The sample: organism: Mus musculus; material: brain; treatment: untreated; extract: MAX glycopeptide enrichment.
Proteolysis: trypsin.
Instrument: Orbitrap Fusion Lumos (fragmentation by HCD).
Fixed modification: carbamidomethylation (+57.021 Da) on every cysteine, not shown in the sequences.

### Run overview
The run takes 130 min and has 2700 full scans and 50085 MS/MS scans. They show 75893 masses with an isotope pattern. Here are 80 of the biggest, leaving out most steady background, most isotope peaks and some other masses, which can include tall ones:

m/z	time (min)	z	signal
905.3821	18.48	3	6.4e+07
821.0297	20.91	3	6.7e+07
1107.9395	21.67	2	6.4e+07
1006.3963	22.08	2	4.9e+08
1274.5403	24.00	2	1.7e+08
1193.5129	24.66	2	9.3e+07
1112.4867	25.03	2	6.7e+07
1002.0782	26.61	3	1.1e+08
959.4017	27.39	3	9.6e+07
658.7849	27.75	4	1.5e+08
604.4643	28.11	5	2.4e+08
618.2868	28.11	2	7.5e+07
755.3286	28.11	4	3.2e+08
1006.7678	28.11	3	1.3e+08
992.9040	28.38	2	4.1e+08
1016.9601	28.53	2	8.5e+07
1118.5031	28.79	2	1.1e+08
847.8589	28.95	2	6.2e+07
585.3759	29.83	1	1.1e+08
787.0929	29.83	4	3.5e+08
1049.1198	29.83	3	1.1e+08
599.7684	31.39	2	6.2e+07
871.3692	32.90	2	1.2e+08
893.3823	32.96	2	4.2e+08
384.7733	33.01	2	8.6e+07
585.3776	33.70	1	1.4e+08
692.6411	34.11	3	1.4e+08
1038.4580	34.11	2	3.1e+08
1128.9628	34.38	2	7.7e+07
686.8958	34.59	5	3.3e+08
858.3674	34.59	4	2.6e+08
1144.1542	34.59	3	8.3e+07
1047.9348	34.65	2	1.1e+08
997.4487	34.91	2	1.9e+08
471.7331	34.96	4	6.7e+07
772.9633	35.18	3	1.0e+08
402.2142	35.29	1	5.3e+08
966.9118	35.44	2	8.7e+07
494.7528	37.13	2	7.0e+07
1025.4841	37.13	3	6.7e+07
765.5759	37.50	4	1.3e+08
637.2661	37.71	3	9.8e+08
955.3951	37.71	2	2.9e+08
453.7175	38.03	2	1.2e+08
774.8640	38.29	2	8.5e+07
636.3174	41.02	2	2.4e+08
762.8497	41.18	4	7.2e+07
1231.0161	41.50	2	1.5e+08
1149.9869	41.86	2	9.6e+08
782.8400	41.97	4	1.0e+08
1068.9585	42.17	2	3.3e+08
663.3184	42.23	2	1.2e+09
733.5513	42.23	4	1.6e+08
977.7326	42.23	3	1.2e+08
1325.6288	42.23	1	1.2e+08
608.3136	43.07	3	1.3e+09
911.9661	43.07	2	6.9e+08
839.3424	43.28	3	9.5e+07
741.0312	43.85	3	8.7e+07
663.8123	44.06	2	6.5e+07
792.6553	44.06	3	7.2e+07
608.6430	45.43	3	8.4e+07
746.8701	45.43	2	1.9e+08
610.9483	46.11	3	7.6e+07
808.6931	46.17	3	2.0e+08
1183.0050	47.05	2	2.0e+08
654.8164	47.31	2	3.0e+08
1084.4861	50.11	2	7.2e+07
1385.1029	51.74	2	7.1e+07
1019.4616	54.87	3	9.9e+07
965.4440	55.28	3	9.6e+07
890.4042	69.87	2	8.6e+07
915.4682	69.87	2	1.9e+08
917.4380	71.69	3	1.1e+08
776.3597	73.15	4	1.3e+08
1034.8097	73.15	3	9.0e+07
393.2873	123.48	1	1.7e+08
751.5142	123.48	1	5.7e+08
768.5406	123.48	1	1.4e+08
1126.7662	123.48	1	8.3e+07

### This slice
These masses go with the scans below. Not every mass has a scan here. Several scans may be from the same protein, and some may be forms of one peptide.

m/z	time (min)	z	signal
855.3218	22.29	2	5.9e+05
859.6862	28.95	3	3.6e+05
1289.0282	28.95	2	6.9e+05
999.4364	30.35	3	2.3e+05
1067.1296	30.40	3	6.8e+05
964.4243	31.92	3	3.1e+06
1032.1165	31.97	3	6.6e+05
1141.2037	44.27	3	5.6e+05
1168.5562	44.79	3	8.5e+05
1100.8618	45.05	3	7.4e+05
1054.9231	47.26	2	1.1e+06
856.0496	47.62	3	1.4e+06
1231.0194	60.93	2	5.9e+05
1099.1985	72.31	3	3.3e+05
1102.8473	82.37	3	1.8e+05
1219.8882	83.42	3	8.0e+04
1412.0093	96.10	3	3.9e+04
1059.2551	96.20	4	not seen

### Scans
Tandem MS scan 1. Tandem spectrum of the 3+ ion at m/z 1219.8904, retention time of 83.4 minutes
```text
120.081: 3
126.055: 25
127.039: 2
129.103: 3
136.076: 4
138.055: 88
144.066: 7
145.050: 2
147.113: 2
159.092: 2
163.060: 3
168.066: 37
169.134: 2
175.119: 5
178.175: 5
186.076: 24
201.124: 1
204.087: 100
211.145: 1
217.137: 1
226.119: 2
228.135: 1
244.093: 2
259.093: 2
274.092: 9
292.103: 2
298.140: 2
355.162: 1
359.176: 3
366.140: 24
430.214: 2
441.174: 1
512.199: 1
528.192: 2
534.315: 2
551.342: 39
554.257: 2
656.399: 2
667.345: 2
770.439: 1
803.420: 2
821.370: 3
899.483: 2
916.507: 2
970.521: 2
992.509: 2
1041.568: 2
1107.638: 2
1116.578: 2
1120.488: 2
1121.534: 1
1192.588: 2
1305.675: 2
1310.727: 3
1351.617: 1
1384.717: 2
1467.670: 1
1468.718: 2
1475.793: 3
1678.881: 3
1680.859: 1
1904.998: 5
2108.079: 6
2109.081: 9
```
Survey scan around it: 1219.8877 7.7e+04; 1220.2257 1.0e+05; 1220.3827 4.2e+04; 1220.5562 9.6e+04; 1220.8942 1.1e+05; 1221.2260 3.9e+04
Assigned peaks: [(147.113, "y1"), (1475.793, "y12"), (359.176, "b3"), (430.214, "b4"), (803.420, "b7"), (1116.578, "b10"), (129.103, "y1-H2O"), (217.137, "a2"), (138.055, "ox HexNAc fragment"), (144.066, "ox HexNAc fragment"), (168.066, "ox HexNAc-2H2O"), (186.076, "ox HexNAc-H2O"), (204.087, "ox HexNAc"), (366.140, "ox HexHexNAc"), (512.199, "ox HexHexNAcFuc"), (528.192, "ox Hex2HexNAc"), (1904.998, "Y0"), (2108.079, "Y1"), (211.145, "int PL"), (228.135, "int NI"), (136.076, "imm(Y)"), (159.092, "imm(W)"), (2109.081, "Y1 isotope")]
Plausible peptides:
1. LMNAPLYLAEWQNITK with an N-glycan of about 1753 Da, composition not settled: 0.90
Protein: Amino acid transporter heavy chain SLC3A2 (Slc3a2, P10852)

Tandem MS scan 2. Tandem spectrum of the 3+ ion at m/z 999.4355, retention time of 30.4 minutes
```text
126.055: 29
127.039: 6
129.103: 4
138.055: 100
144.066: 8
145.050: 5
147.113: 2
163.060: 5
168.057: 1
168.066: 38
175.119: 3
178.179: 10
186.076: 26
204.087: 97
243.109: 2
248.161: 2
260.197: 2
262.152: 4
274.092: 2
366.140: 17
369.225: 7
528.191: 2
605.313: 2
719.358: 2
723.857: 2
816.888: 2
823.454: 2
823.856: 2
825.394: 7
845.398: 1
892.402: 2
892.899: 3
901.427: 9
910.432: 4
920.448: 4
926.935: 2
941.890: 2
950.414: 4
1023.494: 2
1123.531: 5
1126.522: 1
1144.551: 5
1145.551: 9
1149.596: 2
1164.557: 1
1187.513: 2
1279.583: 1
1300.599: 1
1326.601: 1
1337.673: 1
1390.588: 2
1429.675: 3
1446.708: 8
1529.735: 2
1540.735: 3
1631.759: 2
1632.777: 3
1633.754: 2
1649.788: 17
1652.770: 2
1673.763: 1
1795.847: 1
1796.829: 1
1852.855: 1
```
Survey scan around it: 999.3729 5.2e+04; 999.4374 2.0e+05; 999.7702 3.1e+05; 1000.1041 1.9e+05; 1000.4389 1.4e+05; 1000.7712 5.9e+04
Assigned peaks: [(147.113, "y1"), (260.197, "y2"), (605.313, "y5"), (719.358, "y6"), (243.109, "b2"), (1187.513, "b10"), (1300.599, "b11"), (129.103, "y1-H2O"), (138.055, "ox HexNAc fragment"), (144.066, "ox HexNAc fragment"), (168.066, "ox HexNAc-2H2O"), (186.076, "ox HexNAc-H2O"), (204.087, "ox HexNAc"), (366.140, "ox HexHexNAc"), (528.191, "ox Hex2HexNAc"), (723.857, "Y0^2+"), (825.394, "Y1^2+"), (926.935, "Y2^2+"), (1446.708, "Y0"), (1649.788, "Y1"), (1795.847, "Y1+Fuc"), (1852.855, "Y2")]
Plausible peptides:
1. NQKDEINETDLK plus an N-glycan near 1550 Da; its composition is open: 0.90
Protein: Amino acid transporter heavy chain SLC3A2 (Slc3a2, P10852)

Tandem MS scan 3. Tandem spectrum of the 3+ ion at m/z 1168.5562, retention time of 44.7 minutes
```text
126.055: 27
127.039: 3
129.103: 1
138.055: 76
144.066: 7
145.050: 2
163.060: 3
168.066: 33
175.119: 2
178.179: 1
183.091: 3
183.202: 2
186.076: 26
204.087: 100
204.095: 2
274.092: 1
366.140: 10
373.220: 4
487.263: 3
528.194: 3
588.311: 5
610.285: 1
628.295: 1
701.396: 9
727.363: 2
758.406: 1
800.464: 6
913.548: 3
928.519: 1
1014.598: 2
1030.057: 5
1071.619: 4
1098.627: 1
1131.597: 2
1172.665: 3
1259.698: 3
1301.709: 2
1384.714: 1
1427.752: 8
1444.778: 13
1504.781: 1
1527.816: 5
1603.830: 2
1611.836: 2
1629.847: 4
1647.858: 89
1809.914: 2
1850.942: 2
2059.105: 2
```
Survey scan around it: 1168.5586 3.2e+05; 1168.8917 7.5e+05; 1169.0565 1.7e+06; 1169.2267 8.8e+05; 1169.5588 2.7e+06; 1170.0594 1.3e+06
Assigned peaks: none made
Plausible peptides: no reliable match

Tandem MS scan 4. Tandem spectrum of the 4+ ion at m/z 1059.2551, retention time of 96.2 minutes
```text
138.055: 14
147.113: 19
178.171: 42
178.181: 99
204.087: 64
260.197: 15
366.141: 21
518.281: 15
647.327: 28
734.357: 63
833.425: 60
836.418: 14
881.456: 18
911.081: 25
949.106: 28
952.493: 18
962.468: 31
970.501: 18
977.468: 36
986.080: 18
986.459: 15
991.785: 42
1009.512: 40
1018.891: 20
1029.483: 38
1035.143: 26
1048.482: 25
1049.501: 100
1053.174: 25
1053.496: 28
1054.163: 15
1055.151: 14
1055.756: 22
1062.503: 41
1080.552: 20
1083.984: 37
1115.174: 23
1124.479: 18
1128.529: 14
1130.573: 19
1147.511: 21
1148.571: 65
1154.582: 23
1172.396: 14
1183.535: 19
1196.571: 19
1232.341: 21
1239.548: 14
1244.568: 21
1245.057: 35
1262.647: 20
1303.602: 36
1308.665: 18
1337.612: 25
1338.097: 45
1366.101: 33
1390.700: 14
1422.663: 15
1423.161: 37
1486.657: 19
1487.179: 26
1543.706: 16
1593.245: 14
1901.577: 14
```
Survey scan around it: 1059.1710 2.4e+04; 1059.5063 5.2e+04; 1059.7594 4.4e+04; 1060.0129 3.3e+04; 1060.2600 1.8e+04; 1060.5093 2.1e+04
Assigned peaks: [(147.113, "y1"), (260.197, "y2"), (518.281, "y4"), (647.327, "y5"), (734.357, "y6"), (833.425, "y7"), (962.468, "y8"), (1049.501, "y9"), (1148.571, "y10"), (1390.700, "y12"), (1244.568, "b23^2+"), (1337.612, "b24^2+"), (1366.101, "b25^2+"), (1422.663, "b26^2+"), (1487.179, "b27^2+"), (1543.706, "b28^2+"), (1593.245, "b29^2+"), (1130.573, "y10-H2O"), (836.418, "b9-NH3"), (1062.503, "b11-NH3"), (1423.161, "b26^2+ isotope")]
Plausible peptides:
1. AAALPTQEAEPQEEAEVVHEDNEWGIELVSEVSEEELK: 0.90
Protein: Ubiquitin-like modifier-activating enzyme 5 (Uba5, Q8VE47)
Another precursor seems to contribute: ESTFGYVHGVSGPVVTACDMAGAAMYELVR (3+), giving y7 881.456, y8 952.493, y9 1009.512, y10 1080.552, y13 1486.657

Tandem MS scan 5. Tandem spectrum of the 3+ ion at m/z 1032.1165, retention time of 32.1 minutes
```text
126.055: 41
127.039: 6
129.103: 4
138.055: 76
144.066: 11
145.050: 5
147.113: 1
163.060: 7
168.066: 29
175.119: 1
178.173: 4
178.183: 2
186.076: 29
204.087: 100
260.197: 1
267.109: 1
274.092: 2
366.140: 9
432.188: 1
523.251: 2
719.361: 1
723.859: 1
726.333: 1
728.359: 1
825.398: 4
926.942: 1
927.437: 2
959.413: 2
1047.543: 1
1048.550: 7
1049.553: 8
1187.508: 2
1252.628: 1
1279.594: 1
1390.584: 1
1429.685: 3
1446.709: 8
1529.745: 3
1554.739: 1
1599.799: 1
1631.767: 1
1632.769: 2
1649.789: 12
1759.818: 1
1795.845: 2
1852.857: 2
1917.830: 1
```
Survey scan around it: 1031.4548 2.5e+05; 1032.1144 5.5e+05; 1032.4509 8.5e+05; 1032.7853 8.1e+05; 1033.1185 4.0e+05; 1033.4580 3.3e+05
Assigned peaks: [(147.113, "y1"), (260.197, "y2"), (719.361, "y6"), (728.359, "b6"), (129.103, "y1-H2O"), (138.055, "ox HexNAc fragment"), (144.066, "ox HexNAc fragment"), (168.066, "ox HexNAc-2H2O"), (186.076, "ox HexNAc-H2O"), (204.087, "ox HexNAc"), (366.140, "ox HexHexNAc"), (723.859, "Y0^2+"), (726.333, "Y4^3+"), (825.398, "Y1^2+"), (926.942, "Y2^2+"), (1446.709, "Y0"), (1649.789, "Y1"), (1795.845, "Y1+Fuc"), (1852.857, "Y2"), (927.437, "Y2^2+ isotope")]
Plausible peptides:
1. NQKDEIN[+1647.6132]ETDLK: 0.90
Protein: Amino acid transporter heavy chain SLC3A2 (Slc3a2, P10852)

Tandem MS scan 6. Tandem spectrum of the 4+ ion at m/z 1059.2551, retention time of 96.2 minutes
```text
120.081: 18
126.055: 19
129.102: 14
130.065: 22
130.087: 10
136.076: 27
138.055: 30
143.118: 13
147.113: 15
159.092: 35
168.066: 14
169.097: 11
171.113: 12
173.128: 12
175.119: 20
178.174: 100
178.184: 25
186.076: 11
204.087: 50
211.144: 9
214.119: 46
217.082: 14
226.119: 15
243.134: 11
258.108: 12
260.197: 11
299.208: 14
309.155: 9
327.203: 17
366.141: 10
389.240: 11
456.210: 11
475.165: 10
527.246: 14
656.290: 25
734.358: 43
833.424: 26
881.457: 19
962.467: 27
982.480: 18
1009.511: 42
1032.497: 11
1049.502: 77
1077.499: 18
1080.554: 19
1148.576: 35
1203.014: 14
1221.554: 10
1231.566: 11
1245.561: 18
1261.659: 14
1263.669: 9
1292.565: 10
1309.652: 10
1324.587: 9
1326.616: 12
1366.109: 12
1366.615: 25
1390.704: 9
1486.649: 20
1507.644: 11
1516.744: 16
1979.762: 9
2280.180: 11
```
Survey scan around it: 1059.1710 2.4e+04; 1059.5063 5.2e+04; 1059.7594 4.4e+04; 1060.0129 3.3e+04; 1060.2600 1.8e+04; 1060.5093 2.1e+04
The same precursor as scan 4 and at about the same time. The peaks in common include scan 4's y1, y2, y6, y7, y8, y9, y10 and y12.
Assigned peaks: [(147.113, "y1"), (260.197, "y2"), (389.240, "y3"), (734.358, "y6"), (833.424, "y7"), (962.467, "y8"), (1049.502, "y9"), (1148.576, "y10"), (1261.659, "y11"), (1390.704, "y12"), (214.119, "b3"), (327.203, "b4"), (982.480, "b10"), (1366.109, "b25^2+"), (129.102, "y1-H2O"), (130.087, "y1-NH3"), (299.208, "a4"), (456.210, "int PTQE"), (475.165, "int SEEE"), (527.246, "int PTQEA"), (656.290, "int PTQEAE"), (159.092, "imm(W)"), (1366.615, "b25^2+ isotope")]
Plausible peptides:
1. AAALPTQEAEPQEEAEVVHEDNEWGIELVSEVSEEELK: 0.90
Protein: Ubiquitin-like modifier-activating enzyme 5 (Uba5, Q8VE47)
Another precursor seems to contribute: ESTFGYVHGVSGPVVTACDMAGAAMYELVR (3+), giving y1 175.119, b2 217.082, y7 881.457, y9 1009.511, b10 1077.499, y10 1080.554, b12 1221.554, y12 1326.616, y13 1486.649, b15 1516.744

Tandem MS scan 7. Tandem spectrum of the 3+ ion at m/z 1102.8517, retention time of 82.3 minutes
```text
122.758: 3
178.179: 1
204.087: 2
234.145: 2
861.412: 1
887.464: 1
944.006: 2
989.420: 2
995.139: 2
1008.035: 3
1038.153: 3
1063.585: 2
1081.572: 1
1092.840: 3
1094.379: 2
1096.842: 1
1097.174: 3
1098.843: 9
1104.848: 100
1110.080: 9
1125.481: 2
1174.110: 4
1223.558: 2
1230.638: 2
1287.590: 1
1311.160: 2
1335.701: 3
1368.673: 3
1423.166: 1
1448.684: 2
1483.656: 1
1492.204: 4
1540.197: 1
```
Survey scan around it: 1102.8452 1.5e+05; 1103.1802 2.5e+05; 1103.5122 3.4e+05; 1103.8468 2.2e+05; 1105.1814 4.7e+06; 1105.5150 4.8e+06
Assigned peaks: [(1223.558, "y24^2+"), (1287.590, "y25^2+"), (1423.166, "y28^2+"), (861.412, "b9"), (1096.842, "parent-H2O^3+"), (1097.174, "parent-NH3^3+")]
Plausible peptides:
1. GGAFEGTLQGPFGHGYGEGAGEGIDDAEWVVAR: 0.60
Protein: EH domain-containing protein 3 (Ehd3, Q9QXY6), if the peptide is right

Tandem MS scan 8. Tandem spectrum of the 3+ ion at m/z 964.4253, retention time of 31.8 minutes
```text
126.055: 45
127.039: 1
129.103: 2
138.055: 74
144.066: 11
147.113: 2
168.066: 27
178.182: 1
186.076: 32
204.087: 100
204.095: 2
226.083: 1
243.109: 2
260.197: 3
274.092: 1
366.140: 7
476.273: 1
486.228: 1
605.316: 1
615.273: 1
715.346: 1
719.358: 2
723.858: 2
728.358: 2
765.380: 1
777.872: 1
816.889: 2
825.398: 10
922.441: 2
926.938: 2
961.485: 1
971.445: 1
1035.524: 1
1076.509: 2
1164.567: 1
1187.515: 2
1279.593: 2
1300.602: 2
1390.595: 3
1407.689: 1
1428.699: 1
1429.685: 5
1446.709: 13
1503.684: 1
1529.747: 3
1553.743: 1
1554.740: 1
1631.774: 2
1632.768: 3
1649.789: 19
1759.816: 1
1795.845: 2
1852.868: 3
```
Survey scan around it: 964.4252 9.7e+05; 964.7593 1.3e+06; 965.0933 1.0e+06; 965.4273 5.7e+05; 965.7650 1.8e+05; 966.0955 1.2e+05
Assigned peaks: [(147.113, "y1"), (260.197, "y2"), (476.273, "y4"), (605.316, "y5"), (719.358, "y6"), (961.485, "y8"), (1076.509, "y9"), (243.109, "b2"), (486.228, "b4"), (615.273, "b5"), (728.358, "b6"), (971.445, "b8"), (1187.515, "b10"), (1300.602, "b11"), (129.103, "y1-H2O"), (226.083, "b2-NH3"), (138.055, "ox HexNAc fragment"), (144.066, "ox HexNAc fragment"), (168.066, "ox HexNAc-2H2O"), (186.076, "ox HexNAc-H2O"), (204.087, "ox HexNAc"), (366.140, "ox HexHexNAc"), (723.858, "Y0^2+"), (825.398, "Y1^2+"), (926.938, "Y2^2+"), (1446.709, "Y0"), (1649.789, "Y1"), (1795.845, "Y1+Fuc"), (1852.868, "Y2")]
Plausible peptides:
1. NQKDEINETDLK plus an N-glycan near 1445 Da; its composition is open: 0.90
Protein: Amino acid transporter heavy chain SLC3A2 (Slc3a2, P10852)

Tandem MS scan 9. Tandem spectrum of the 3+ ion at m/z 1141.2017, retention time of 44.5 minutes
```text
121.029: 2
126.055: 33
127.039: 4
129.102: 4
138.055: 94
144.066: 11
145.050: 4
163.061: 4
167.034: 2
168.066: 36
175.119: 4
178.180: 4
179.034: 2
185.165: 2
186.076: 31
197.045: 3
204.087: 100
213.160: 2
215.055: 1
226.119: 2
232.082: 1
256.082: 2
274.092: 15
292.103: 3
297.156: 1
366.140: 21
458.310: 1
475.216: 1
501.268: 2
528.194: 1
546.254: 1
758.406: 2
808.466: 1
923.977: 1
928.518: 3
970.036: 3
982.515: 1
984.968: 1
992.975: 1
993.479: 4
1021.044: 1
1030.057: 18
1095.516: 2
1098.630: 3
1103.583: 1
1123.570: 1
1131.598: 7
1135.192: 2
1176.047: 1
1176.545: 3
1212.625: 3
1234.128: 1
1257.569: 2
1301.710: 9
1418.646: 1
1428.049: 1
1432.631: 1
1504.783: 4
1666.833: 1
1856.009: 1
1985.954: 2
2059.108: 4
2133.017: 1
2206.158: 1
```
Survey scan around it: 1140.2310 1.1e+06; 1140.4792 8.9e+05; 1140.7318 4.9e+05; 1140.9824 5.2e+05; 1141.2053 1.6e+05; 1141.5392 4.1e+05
Assigned peaks: [(175.119, "y1"), (458.310, "y4"), (1098.630, "y10"), (213.160, "b2"), (758.406, "b8"), (185.165, "a2"), (138.055, "ox HexNAc fragment"), (144.066, "ox HexNAc fragment"), (168.066, "ox HexNAc-2H2O"), (186.076, "ox HexNAc-H2O"), (204.087, "ox HexNAc"), (366.140, "ox HexHexNAc"), (528.194, "ox Hex2HexNAc"), (928.518, "Y0^2+"), (1030.057, "Y1^2+"), (1131.598, "Y2^2+"), (1212.625, "Y3^2+"), (2059.108, "Y1")]
Plausible peptides:
1. IVASDSGKPSLNQTALVR, glycosylated (about 1566 Da of glycan, composition uncertain): 0.90
Protein: Protocadherin-9 (PCDH9, Q9HC56, Homo sapiens)

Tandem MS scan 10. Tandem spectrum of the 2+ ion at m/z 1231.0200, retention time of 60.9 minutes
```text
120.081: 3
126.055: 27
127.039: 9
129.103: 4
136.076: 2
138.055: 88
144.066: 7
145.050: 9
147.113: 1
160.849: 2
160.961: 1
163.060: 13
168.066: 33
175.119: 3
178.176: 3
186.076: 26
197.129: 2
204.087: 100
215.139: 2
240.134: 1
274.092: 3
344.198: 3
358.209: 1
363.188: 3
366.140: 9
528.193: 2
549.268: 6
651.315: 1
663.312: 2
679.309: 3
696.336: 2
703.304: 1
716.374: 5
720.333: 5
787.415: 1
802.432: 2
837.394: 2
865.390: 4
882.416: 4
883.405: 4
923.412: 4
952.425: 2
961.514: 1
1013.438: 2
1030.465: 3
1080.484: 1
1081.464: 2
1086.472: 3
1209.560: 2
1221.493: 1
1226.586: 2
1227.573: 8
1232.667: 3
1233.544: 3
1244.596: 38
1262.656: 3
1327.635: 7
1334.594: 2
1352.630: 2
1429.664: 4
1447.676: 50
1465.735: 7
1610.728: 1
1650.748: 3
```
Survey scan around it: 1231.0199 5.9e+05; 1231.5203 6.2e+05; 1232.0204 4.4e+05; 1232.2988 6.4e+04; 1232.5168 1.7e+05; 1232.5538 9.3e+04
Assigned peaks: [(147.113, "y1"), (363.188, "y3"), (549.268, "y4"), (663.312, "y5"), (720.333, "y6"), (1030.465, "y8"), (215.139, "b2"), (696.336, "b6"), (882.416, "b7"), (129.103, "y1-H2O"), (703.304, "y6-NH3"), (1013.438, "y8-NH3"), (197.129, "b2-H2O"), (344.198, "b3-H2O"), (679.309, "b6-NH3"), (865.390, "b7-NH3"), (952.425, "b8-NH3"), (1080.484, "b9-H2O"), (1081.464, "b9-NH3"), (138.055, "ox HexNAc fragment"), (144.066, "ox HexNAc fragment"), (168.066, "ox HexNAc-2H2O"), (186.076, "ox HexNAc-H2O"), (204.087, "ox HexNAc"), (366.140, "ox HexHexNAc"), (528.193, "ox Hex2HexNAc"), (1244.596, "Y0"), (1447.676, "Y1"), (1650.748, "Y2"), (120.081, "imm(F)"), (136.076, "imm(Y)")]
Plausible peptides:
1. LTFYGN[+1216.4229]WSEK: 0.90
Protein: Spondin-1 (Spon1, Q8VCC9)

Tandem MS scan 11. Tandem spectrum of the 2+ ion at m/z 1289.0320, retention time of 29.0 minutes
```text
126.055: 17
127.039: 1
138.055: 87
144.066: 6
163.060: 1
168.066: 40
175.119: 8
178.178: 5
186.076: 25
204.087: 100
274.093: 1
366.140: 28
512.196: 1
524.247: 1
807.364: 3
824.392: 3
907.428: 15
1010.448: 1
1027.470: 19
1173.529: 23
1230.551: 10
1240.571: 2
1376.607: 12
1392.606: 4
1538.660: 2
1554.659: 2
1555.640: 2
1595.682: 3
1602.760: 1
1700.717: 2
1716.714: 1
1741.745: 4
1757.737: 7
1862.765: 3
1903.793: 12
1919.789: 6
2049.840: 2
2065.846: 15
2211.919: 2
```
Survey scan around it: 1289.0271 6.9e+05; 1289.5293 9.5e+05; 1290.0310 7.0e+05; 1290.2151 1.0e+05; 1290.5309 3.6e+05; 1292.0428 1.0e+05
Assigned peaks: [(175.119, "y1"), (524.247, "y4"), (138.055, "ox HexNAc fragment"), (144.066, "ox HexNAc fragment"), (168.066, "ox HexNAc-2H2O"), (186.076, "ox HexNAc-H2O"), (204.087, "ox HexNAc"), (366.140, "ox HexHexNAc"), (512.196, "ox HexHexNAcFuc"), (824.392, "Y0"), (1027.470, "Y1"), (1173.529, "Y1+Fuc"), (1230.551, "Y2"), (1376.607, "Y2+Fuc"), (1392.606, "Y3"), (1554.659, "Y4"), (1716.714, "Y5")]
Plausible peptides:
1. SNVSFDR carrying about 1753 Da of N-glycan of unsettled composition: 0.90
Protein: Protocadherin-9 (PCDH9, Q9HC56, Homo sapiens)

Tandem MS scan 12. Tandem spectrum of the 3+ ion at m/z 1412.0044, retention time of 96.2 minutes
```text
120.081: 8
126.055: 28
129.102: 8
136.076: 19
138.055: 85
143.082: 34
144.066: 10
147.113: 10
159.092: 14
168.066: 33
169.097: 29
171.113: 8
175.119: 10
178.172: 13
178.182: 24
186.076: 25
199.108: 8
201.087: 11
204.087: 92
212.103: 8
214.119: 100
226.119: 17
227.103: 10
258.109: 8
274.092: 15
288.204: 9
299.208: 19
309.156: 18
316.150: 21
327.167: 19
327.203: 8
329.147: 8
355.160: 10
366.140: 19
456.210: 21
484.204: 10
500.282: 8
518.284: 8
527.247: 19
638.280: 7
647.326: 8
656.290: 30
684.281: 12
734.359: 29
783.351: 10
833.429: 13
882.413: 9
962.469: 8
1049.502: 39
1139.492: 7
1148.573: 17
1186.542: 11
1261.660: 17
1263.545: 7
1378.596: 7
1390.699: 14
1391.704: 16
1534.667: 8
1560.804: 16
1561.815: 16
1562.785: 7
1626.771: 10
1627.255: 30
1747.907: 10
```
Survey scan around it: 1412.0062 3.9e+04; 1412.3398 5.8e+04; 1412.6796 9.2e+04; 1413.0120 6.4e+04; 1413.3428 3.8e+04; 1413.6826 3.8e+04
The same neutral mass as scan 4, at another charge and at about the same time. The peaks in common include that scan's y4, y5, y6, y7, y8, y9, y10 and y12.
Assigned peaks: [(147.113, "y1"), (518.284, "y4"), (647.326, "y5"), (734.359, "y6"), (833.429, "y7"), (962.469, "y8"), (1049.502, "y9"), (1148.573, "y10"), (1261.660, "y11"), (1390.699, "y12"), (1560.804, "y14"), (1626.771, "y28^2+"), (143.082, "b2"), (214.119, "b3"), (327.203, "b4"), (129.102, "y1-H2O"), (299.208, "a4"), (309.156, "int PTQ-H2O"), (316.150, "int VSE"), (327.167, "int PTQ"), (329.147, "int QEA"), (355.160, "int EPQ"), (456.210, "int PTQE"), (484.204, "int EPQE"), (527.247, "int PTQEA"), (656.290, "int PTQEAE"), (684.281, "int PQEEAE"), (159.092, "imm(W)"), (1391.704, "y12 isotope"), (1561.815, "y14 isotope")]
Plausible peptides:
1. AAALPTQEAEPQEEAEVVHEDNEWGIELVSEVSEEELK: 0.90
Protein: Ubiquitin-like modifier-activating enzyme 5 (Uba5, Q8VE47)

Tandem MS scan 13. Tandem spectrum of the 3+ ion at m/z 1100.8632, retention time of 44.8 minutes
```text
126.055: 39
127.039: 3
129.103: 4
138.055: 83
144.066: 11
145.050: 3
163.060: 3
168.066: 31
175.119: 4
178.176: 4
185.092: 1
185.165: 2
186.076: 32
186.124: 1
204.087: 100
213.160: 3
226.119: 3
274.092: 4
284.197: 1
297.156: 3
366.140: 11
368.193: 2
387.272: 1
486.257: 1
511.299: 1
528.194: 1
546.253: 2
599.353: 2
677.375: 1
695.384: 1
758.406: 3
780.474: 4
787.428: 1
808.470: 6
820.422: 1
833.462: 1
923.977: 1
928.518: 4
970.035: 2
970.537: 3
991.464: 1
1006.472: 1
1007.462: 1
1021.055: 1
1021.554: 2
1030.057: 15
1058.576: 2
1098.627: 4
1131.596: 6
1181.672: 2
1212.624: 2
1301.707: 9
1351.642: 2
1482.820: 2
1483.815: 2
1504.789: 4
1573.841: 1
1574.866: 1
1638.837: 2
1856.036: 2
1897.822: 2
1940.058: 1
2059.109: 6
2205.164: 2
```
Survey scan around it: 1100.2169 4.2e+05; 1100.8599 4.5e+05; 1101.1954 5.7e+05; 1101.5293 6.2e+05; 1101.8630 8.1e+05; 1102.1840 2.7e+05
Assigned peaks: [(175.119, "y1"), (387.272, "y3"), (1098.627, "y10"), (213.160, "b2"), (284.197, "b3"), (486.257, "b5"), (758.406, "b8"), (677.375, "y13-NH3^2+"), (185.165, "a2"), (138.055, "ox HexNAc fragment"), (144.066, "ox HexNAc fragment"), (168.066, "ox HexNAc-2H2O"), (186.076, "ox HexNAc-H2O"), (204.087, "ox HexNAc"), (366.140, "ox HexHexNAc"), (528.194, "ox Hex2HexNAc"), (928.518, "Y0^2+"), (1030.057, "Y1^2+"), (1131.596, "Y2^2+"), (1212.624, "Y3^2+"), (1856.036, "Y0"), (2059.109, "Y1"), (2205.164, "Y1+Fuc"), (185.092, "int PS"), (186.124, "int GK")]
Plausible peptides:
1. IVASDSGKPSLN[+1444.5339]QTALVR: 0.90
Protein: Protocadherin-9 (PCDH9, Q9HC56, Homo sapiens)

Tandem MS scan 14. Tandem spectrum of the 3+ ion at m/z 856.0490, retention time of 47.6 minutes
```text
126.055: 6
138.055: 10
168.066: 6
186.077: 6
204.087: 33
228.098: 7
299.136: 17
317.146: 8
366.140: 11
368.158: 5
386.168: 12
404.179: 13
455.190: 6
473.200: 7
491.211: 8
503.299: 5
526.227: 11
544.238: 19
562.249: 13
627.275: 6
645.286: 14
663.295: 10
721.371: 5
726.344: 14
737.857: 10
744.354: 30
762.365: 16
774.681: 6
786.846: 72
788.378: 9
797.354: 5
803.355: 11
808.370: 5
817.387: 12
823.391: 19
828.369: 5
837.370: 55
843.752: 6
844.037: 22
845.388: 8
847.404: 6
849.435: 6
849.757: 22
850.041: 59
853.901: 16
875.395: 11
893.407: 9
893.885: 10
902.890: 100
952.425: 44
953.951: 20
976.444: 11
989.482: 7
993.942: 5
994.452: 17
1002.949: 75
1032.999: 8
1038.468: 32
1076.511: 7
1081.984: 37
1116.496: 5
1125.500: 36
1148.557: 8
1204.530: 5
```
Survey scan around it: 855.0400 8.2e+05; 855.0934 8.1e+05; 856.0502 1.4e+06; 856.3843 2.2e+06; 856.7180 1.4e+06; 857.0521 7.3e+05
Assigned peaks: [(845.388, "y7"), (1038.468, "y18^2+"), (1081.984, "y19^2+"), (1125.500, "y20^2+"), (1204.530, "y22^2+"), (803.355, "y22^3+"), (317.146, "b4"), (404.179, "b5"), (491.211, "b6"), (828.369, "y7-NH3"), (1116.496, "y20-H2O^2+"), (228.098, "b3-H2O"), (299.136, "b4-H2O"), (386.168, "b5-H2O"), (473.200, "b6-H2O"), (850.041, "parent-H2O^3+")]
Plausible peptides:
1. GTSASSQEESMENRGGLHDFSPSR: 0.60
Protein: Rabphilin-3A (RPH3A, A0A8V0ZLT2, Gallus gallus), if the peptide is right

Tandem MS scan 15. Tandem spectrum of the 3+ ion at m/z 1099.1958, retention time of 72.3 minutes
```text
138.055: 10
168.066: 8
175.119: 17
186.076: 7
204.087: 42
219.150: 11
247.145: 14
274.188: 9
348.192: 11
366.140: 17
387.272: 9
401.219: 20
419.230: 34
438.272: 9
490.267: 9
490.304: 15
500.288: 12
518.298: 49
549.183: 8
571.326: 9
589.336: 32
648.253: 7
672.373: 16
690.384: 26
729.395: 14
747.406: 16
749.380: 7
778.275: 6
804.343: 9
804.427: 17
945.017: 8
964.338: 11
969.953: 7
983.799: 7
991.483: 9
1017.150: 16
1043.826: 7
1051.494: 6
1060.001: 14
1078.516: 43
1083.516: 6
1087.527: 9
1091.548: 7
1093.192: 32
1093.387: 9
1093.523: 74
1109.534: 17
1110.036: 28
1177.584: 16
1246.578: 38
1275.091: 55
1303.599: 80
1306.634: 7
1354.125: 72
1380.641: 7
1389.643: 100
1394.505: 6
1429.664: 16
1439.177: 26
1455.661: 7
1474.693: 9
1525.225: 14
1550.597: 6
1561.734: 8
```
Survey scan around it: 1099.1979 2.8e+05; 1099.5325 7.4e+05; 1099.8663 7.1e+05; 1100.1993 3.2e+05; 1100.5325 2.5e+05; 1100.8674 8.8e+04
Assigned peaks: [(175.119, "y1"), (274.188, "y2"), (387.272, "y3"), (749.380, "y6"), (991.483, "y8"), (1078.516, "y9"), (1177.584, "y10"), (969.953, "y16^2+"), (1083.516, "y18^2+"), (1246.578, "y21^2+"), (1275.091, "y22^2+"), (1303.599, "y23^2+"), (1389.643, "y25^2+"), (1439.177, "y26^2+"), (1474.693, "y27^2+"), (1525.225, "y28^2+"), (1017.150, "y28^3+"), (247.145, "b2"), (348.192, "b3"), (419.230, "b4"), (518.298, "b5"), (589.336, "b6"), (690.384, "b7"), (747.406, "b8"), (804.427, "b9"), (1060.001, "b20^2+"), (1109.534, "b21^2+"), (1354.125, "b25^2+"), (1380.641, "y25-H2O^2+"), (401.219, "b4-H2O"), (500.288, "b5-H2O"), (571.326, "b6-H2O"), (672.373, "b7-H2O"), (729.395, "b8-H2O"), (1051.494, "b20-NH3^2+"), (219.150, "a2"), (490.304, "a5"), (1093.192, "parent-H2O^3+"), (1093.523, "parent-NH3^3+"), (1110.036, "b21^2+ isotope")]
Plausible peptides:
1. FVTAVATGGPDNQVHFEGYQVSNQCMALVR: 0.99
Protein: Nuclear protein localization protein 4 homolog (Nploc4, P60670)

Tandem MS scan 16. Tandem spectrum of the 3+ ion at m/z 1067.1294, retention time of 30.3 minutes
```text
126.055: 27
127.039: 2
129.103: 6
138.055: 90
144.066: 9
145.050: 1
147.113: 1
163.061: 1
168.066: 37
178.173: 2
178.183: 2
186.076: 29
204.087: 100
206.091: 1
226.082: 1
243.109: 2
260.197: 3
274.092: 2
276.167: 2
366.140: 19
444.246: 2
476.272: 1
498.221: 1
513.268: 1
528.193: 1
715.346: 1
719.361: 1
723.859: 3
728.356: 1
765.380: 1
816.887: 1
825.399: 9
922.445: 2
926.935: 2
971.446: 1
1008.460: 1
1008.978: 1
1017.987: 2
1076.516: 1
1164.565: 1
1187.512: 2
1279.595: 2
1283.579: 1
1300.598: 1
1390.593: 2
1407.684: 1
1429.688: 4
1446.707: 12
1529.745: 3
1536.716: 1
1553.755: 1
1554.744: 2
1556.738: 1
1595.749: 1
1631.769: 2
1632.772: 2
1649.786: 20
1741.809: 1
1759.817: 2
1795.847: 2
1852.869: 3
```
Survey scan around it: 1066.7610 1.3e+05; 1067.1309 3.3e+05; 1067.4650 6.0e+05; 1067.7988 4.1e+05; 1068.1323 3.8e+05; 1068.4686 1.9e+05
Assigned peaks: [(147.113, "y1"), (260.197, "y2"), (476.272, "y4"), (719.361, "y6"), (1076.516, "y9"), (243.109, "b2"), (728.356, "b6"), (971.446, "b8"), (1187.512, "b10"), (1300.598, "b11"), (129.103, "y1-H2O"), (226.082, "b2-NH3"), (1283.579, "b11-NH3"), (138.055, "ox HexNAc fragment"), (144.066, "ox HexNAc fragment"), (168.066, "ox HexNAc-2H2O"), (186.076, "ox HexNAc-H2O"), (204.087, "ox HexNAc"), (366.140, "ox HexHexNAc"), (528.193, "ox Hex2HexNAc"), (723.859, "Y0^2+"), (825.399, "Y1^2+"), (926.935, "Y2^2+"), (1446.707, "Y0"), (1649.786, "Y1"), (1795.847, "Y1+Fuc"), (1852.869, "Y2")]
Plausible peptides:
1. NQKDEINETDLK, glycosylated (about 1753 Da of glycan, composition uncertain): 0.90
Protein: Amino acid transporter heavy chain SLC3A2 (Slc3a2, P10852)

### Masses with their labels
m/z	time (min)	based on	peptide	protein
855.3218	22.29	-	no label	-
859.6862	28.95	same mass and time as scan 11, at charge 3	SNVSFDR carrying about 1753 Da of N-glycan of unsettled composition	PCDH9
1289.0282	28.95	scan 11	SNVSFDR carrying about 1753 Da of N-glycan of unsettled composition	PCDH9
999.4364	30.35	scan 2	NQKDEINETDLK carrying about 1550 Da of N-glycan of unsettled composition	Slc3a2
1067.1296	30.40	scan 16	NQKDEINETDLK carrying about 1753 Da of N-glycan of unsettled composition	Slc3a2
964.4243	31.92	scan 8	NQKDEINETDLK plus an N-glycan near 1445 Da; its composition is open	Slc3a2
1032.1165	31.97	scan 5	NQKDEIN[+1647.6132]ETDLK	Slc3a2
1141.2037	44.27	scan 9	IVASDSGKPSLNQTALVR plus an N-glycan near 1566 Da; its composition is open	PCDH9
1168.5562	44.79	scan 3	no label	-
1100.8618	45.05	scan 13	IVASDSGKPSLN[+1444.5339]QTALVR	PCDH9
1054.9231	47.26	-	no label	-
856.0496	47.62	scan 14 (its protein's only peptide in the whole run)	GTSASSQEESMENRGGLHDFSPSR (uncertain)	RPH3A, if the peptide is right (rests on one peptide)
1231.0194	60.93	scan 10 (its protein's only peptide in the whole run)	LTFYGN[+1216.4229]WSEK	Spon1 (rests on one peptide)
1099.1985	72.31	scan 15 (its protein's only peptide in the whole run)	FVTAVATGGPDNQVHFEGYQVSNQCMALVR	Nploc4 (rests on one peptide)
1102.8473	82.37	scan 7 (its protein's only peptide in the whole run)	GGAFEGTLQGPFGHGYGEGAGEGIDDAEWVVAR (uncertain)	Ehd3, if the peptide is right (rests on one peptide)
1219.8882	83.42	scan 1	LMNAPLYLAEWQNITK, glycosylated (about 1753 Da of glycan, composition uncertain)	Slc3a2
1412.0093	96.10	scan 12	AAALPTQEAEPQEEAEVVHEDNEWGIELVSEVSEEELK	Uba5
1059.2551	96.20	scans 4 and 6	AAALPTQEAEPQEEAEVVHEDNEWGIELVSEVSEEELK	Uba5

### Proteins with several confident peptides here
- Scans 1, 2, 5, 8 and 16: 2 peptides of Amino acid transporter heavy chain SLC3A2 (Slc3a2, P10852). These scans cover residues 160-171 and 247-262 of its 526 residues.
- Scans 9, 11 and 13: 2 peptides of Protocadherin-9 (PCDH9, Q9HC56, Homo sapiens). These scans cover residues 439-456 and 629-635 of its 1237 residues.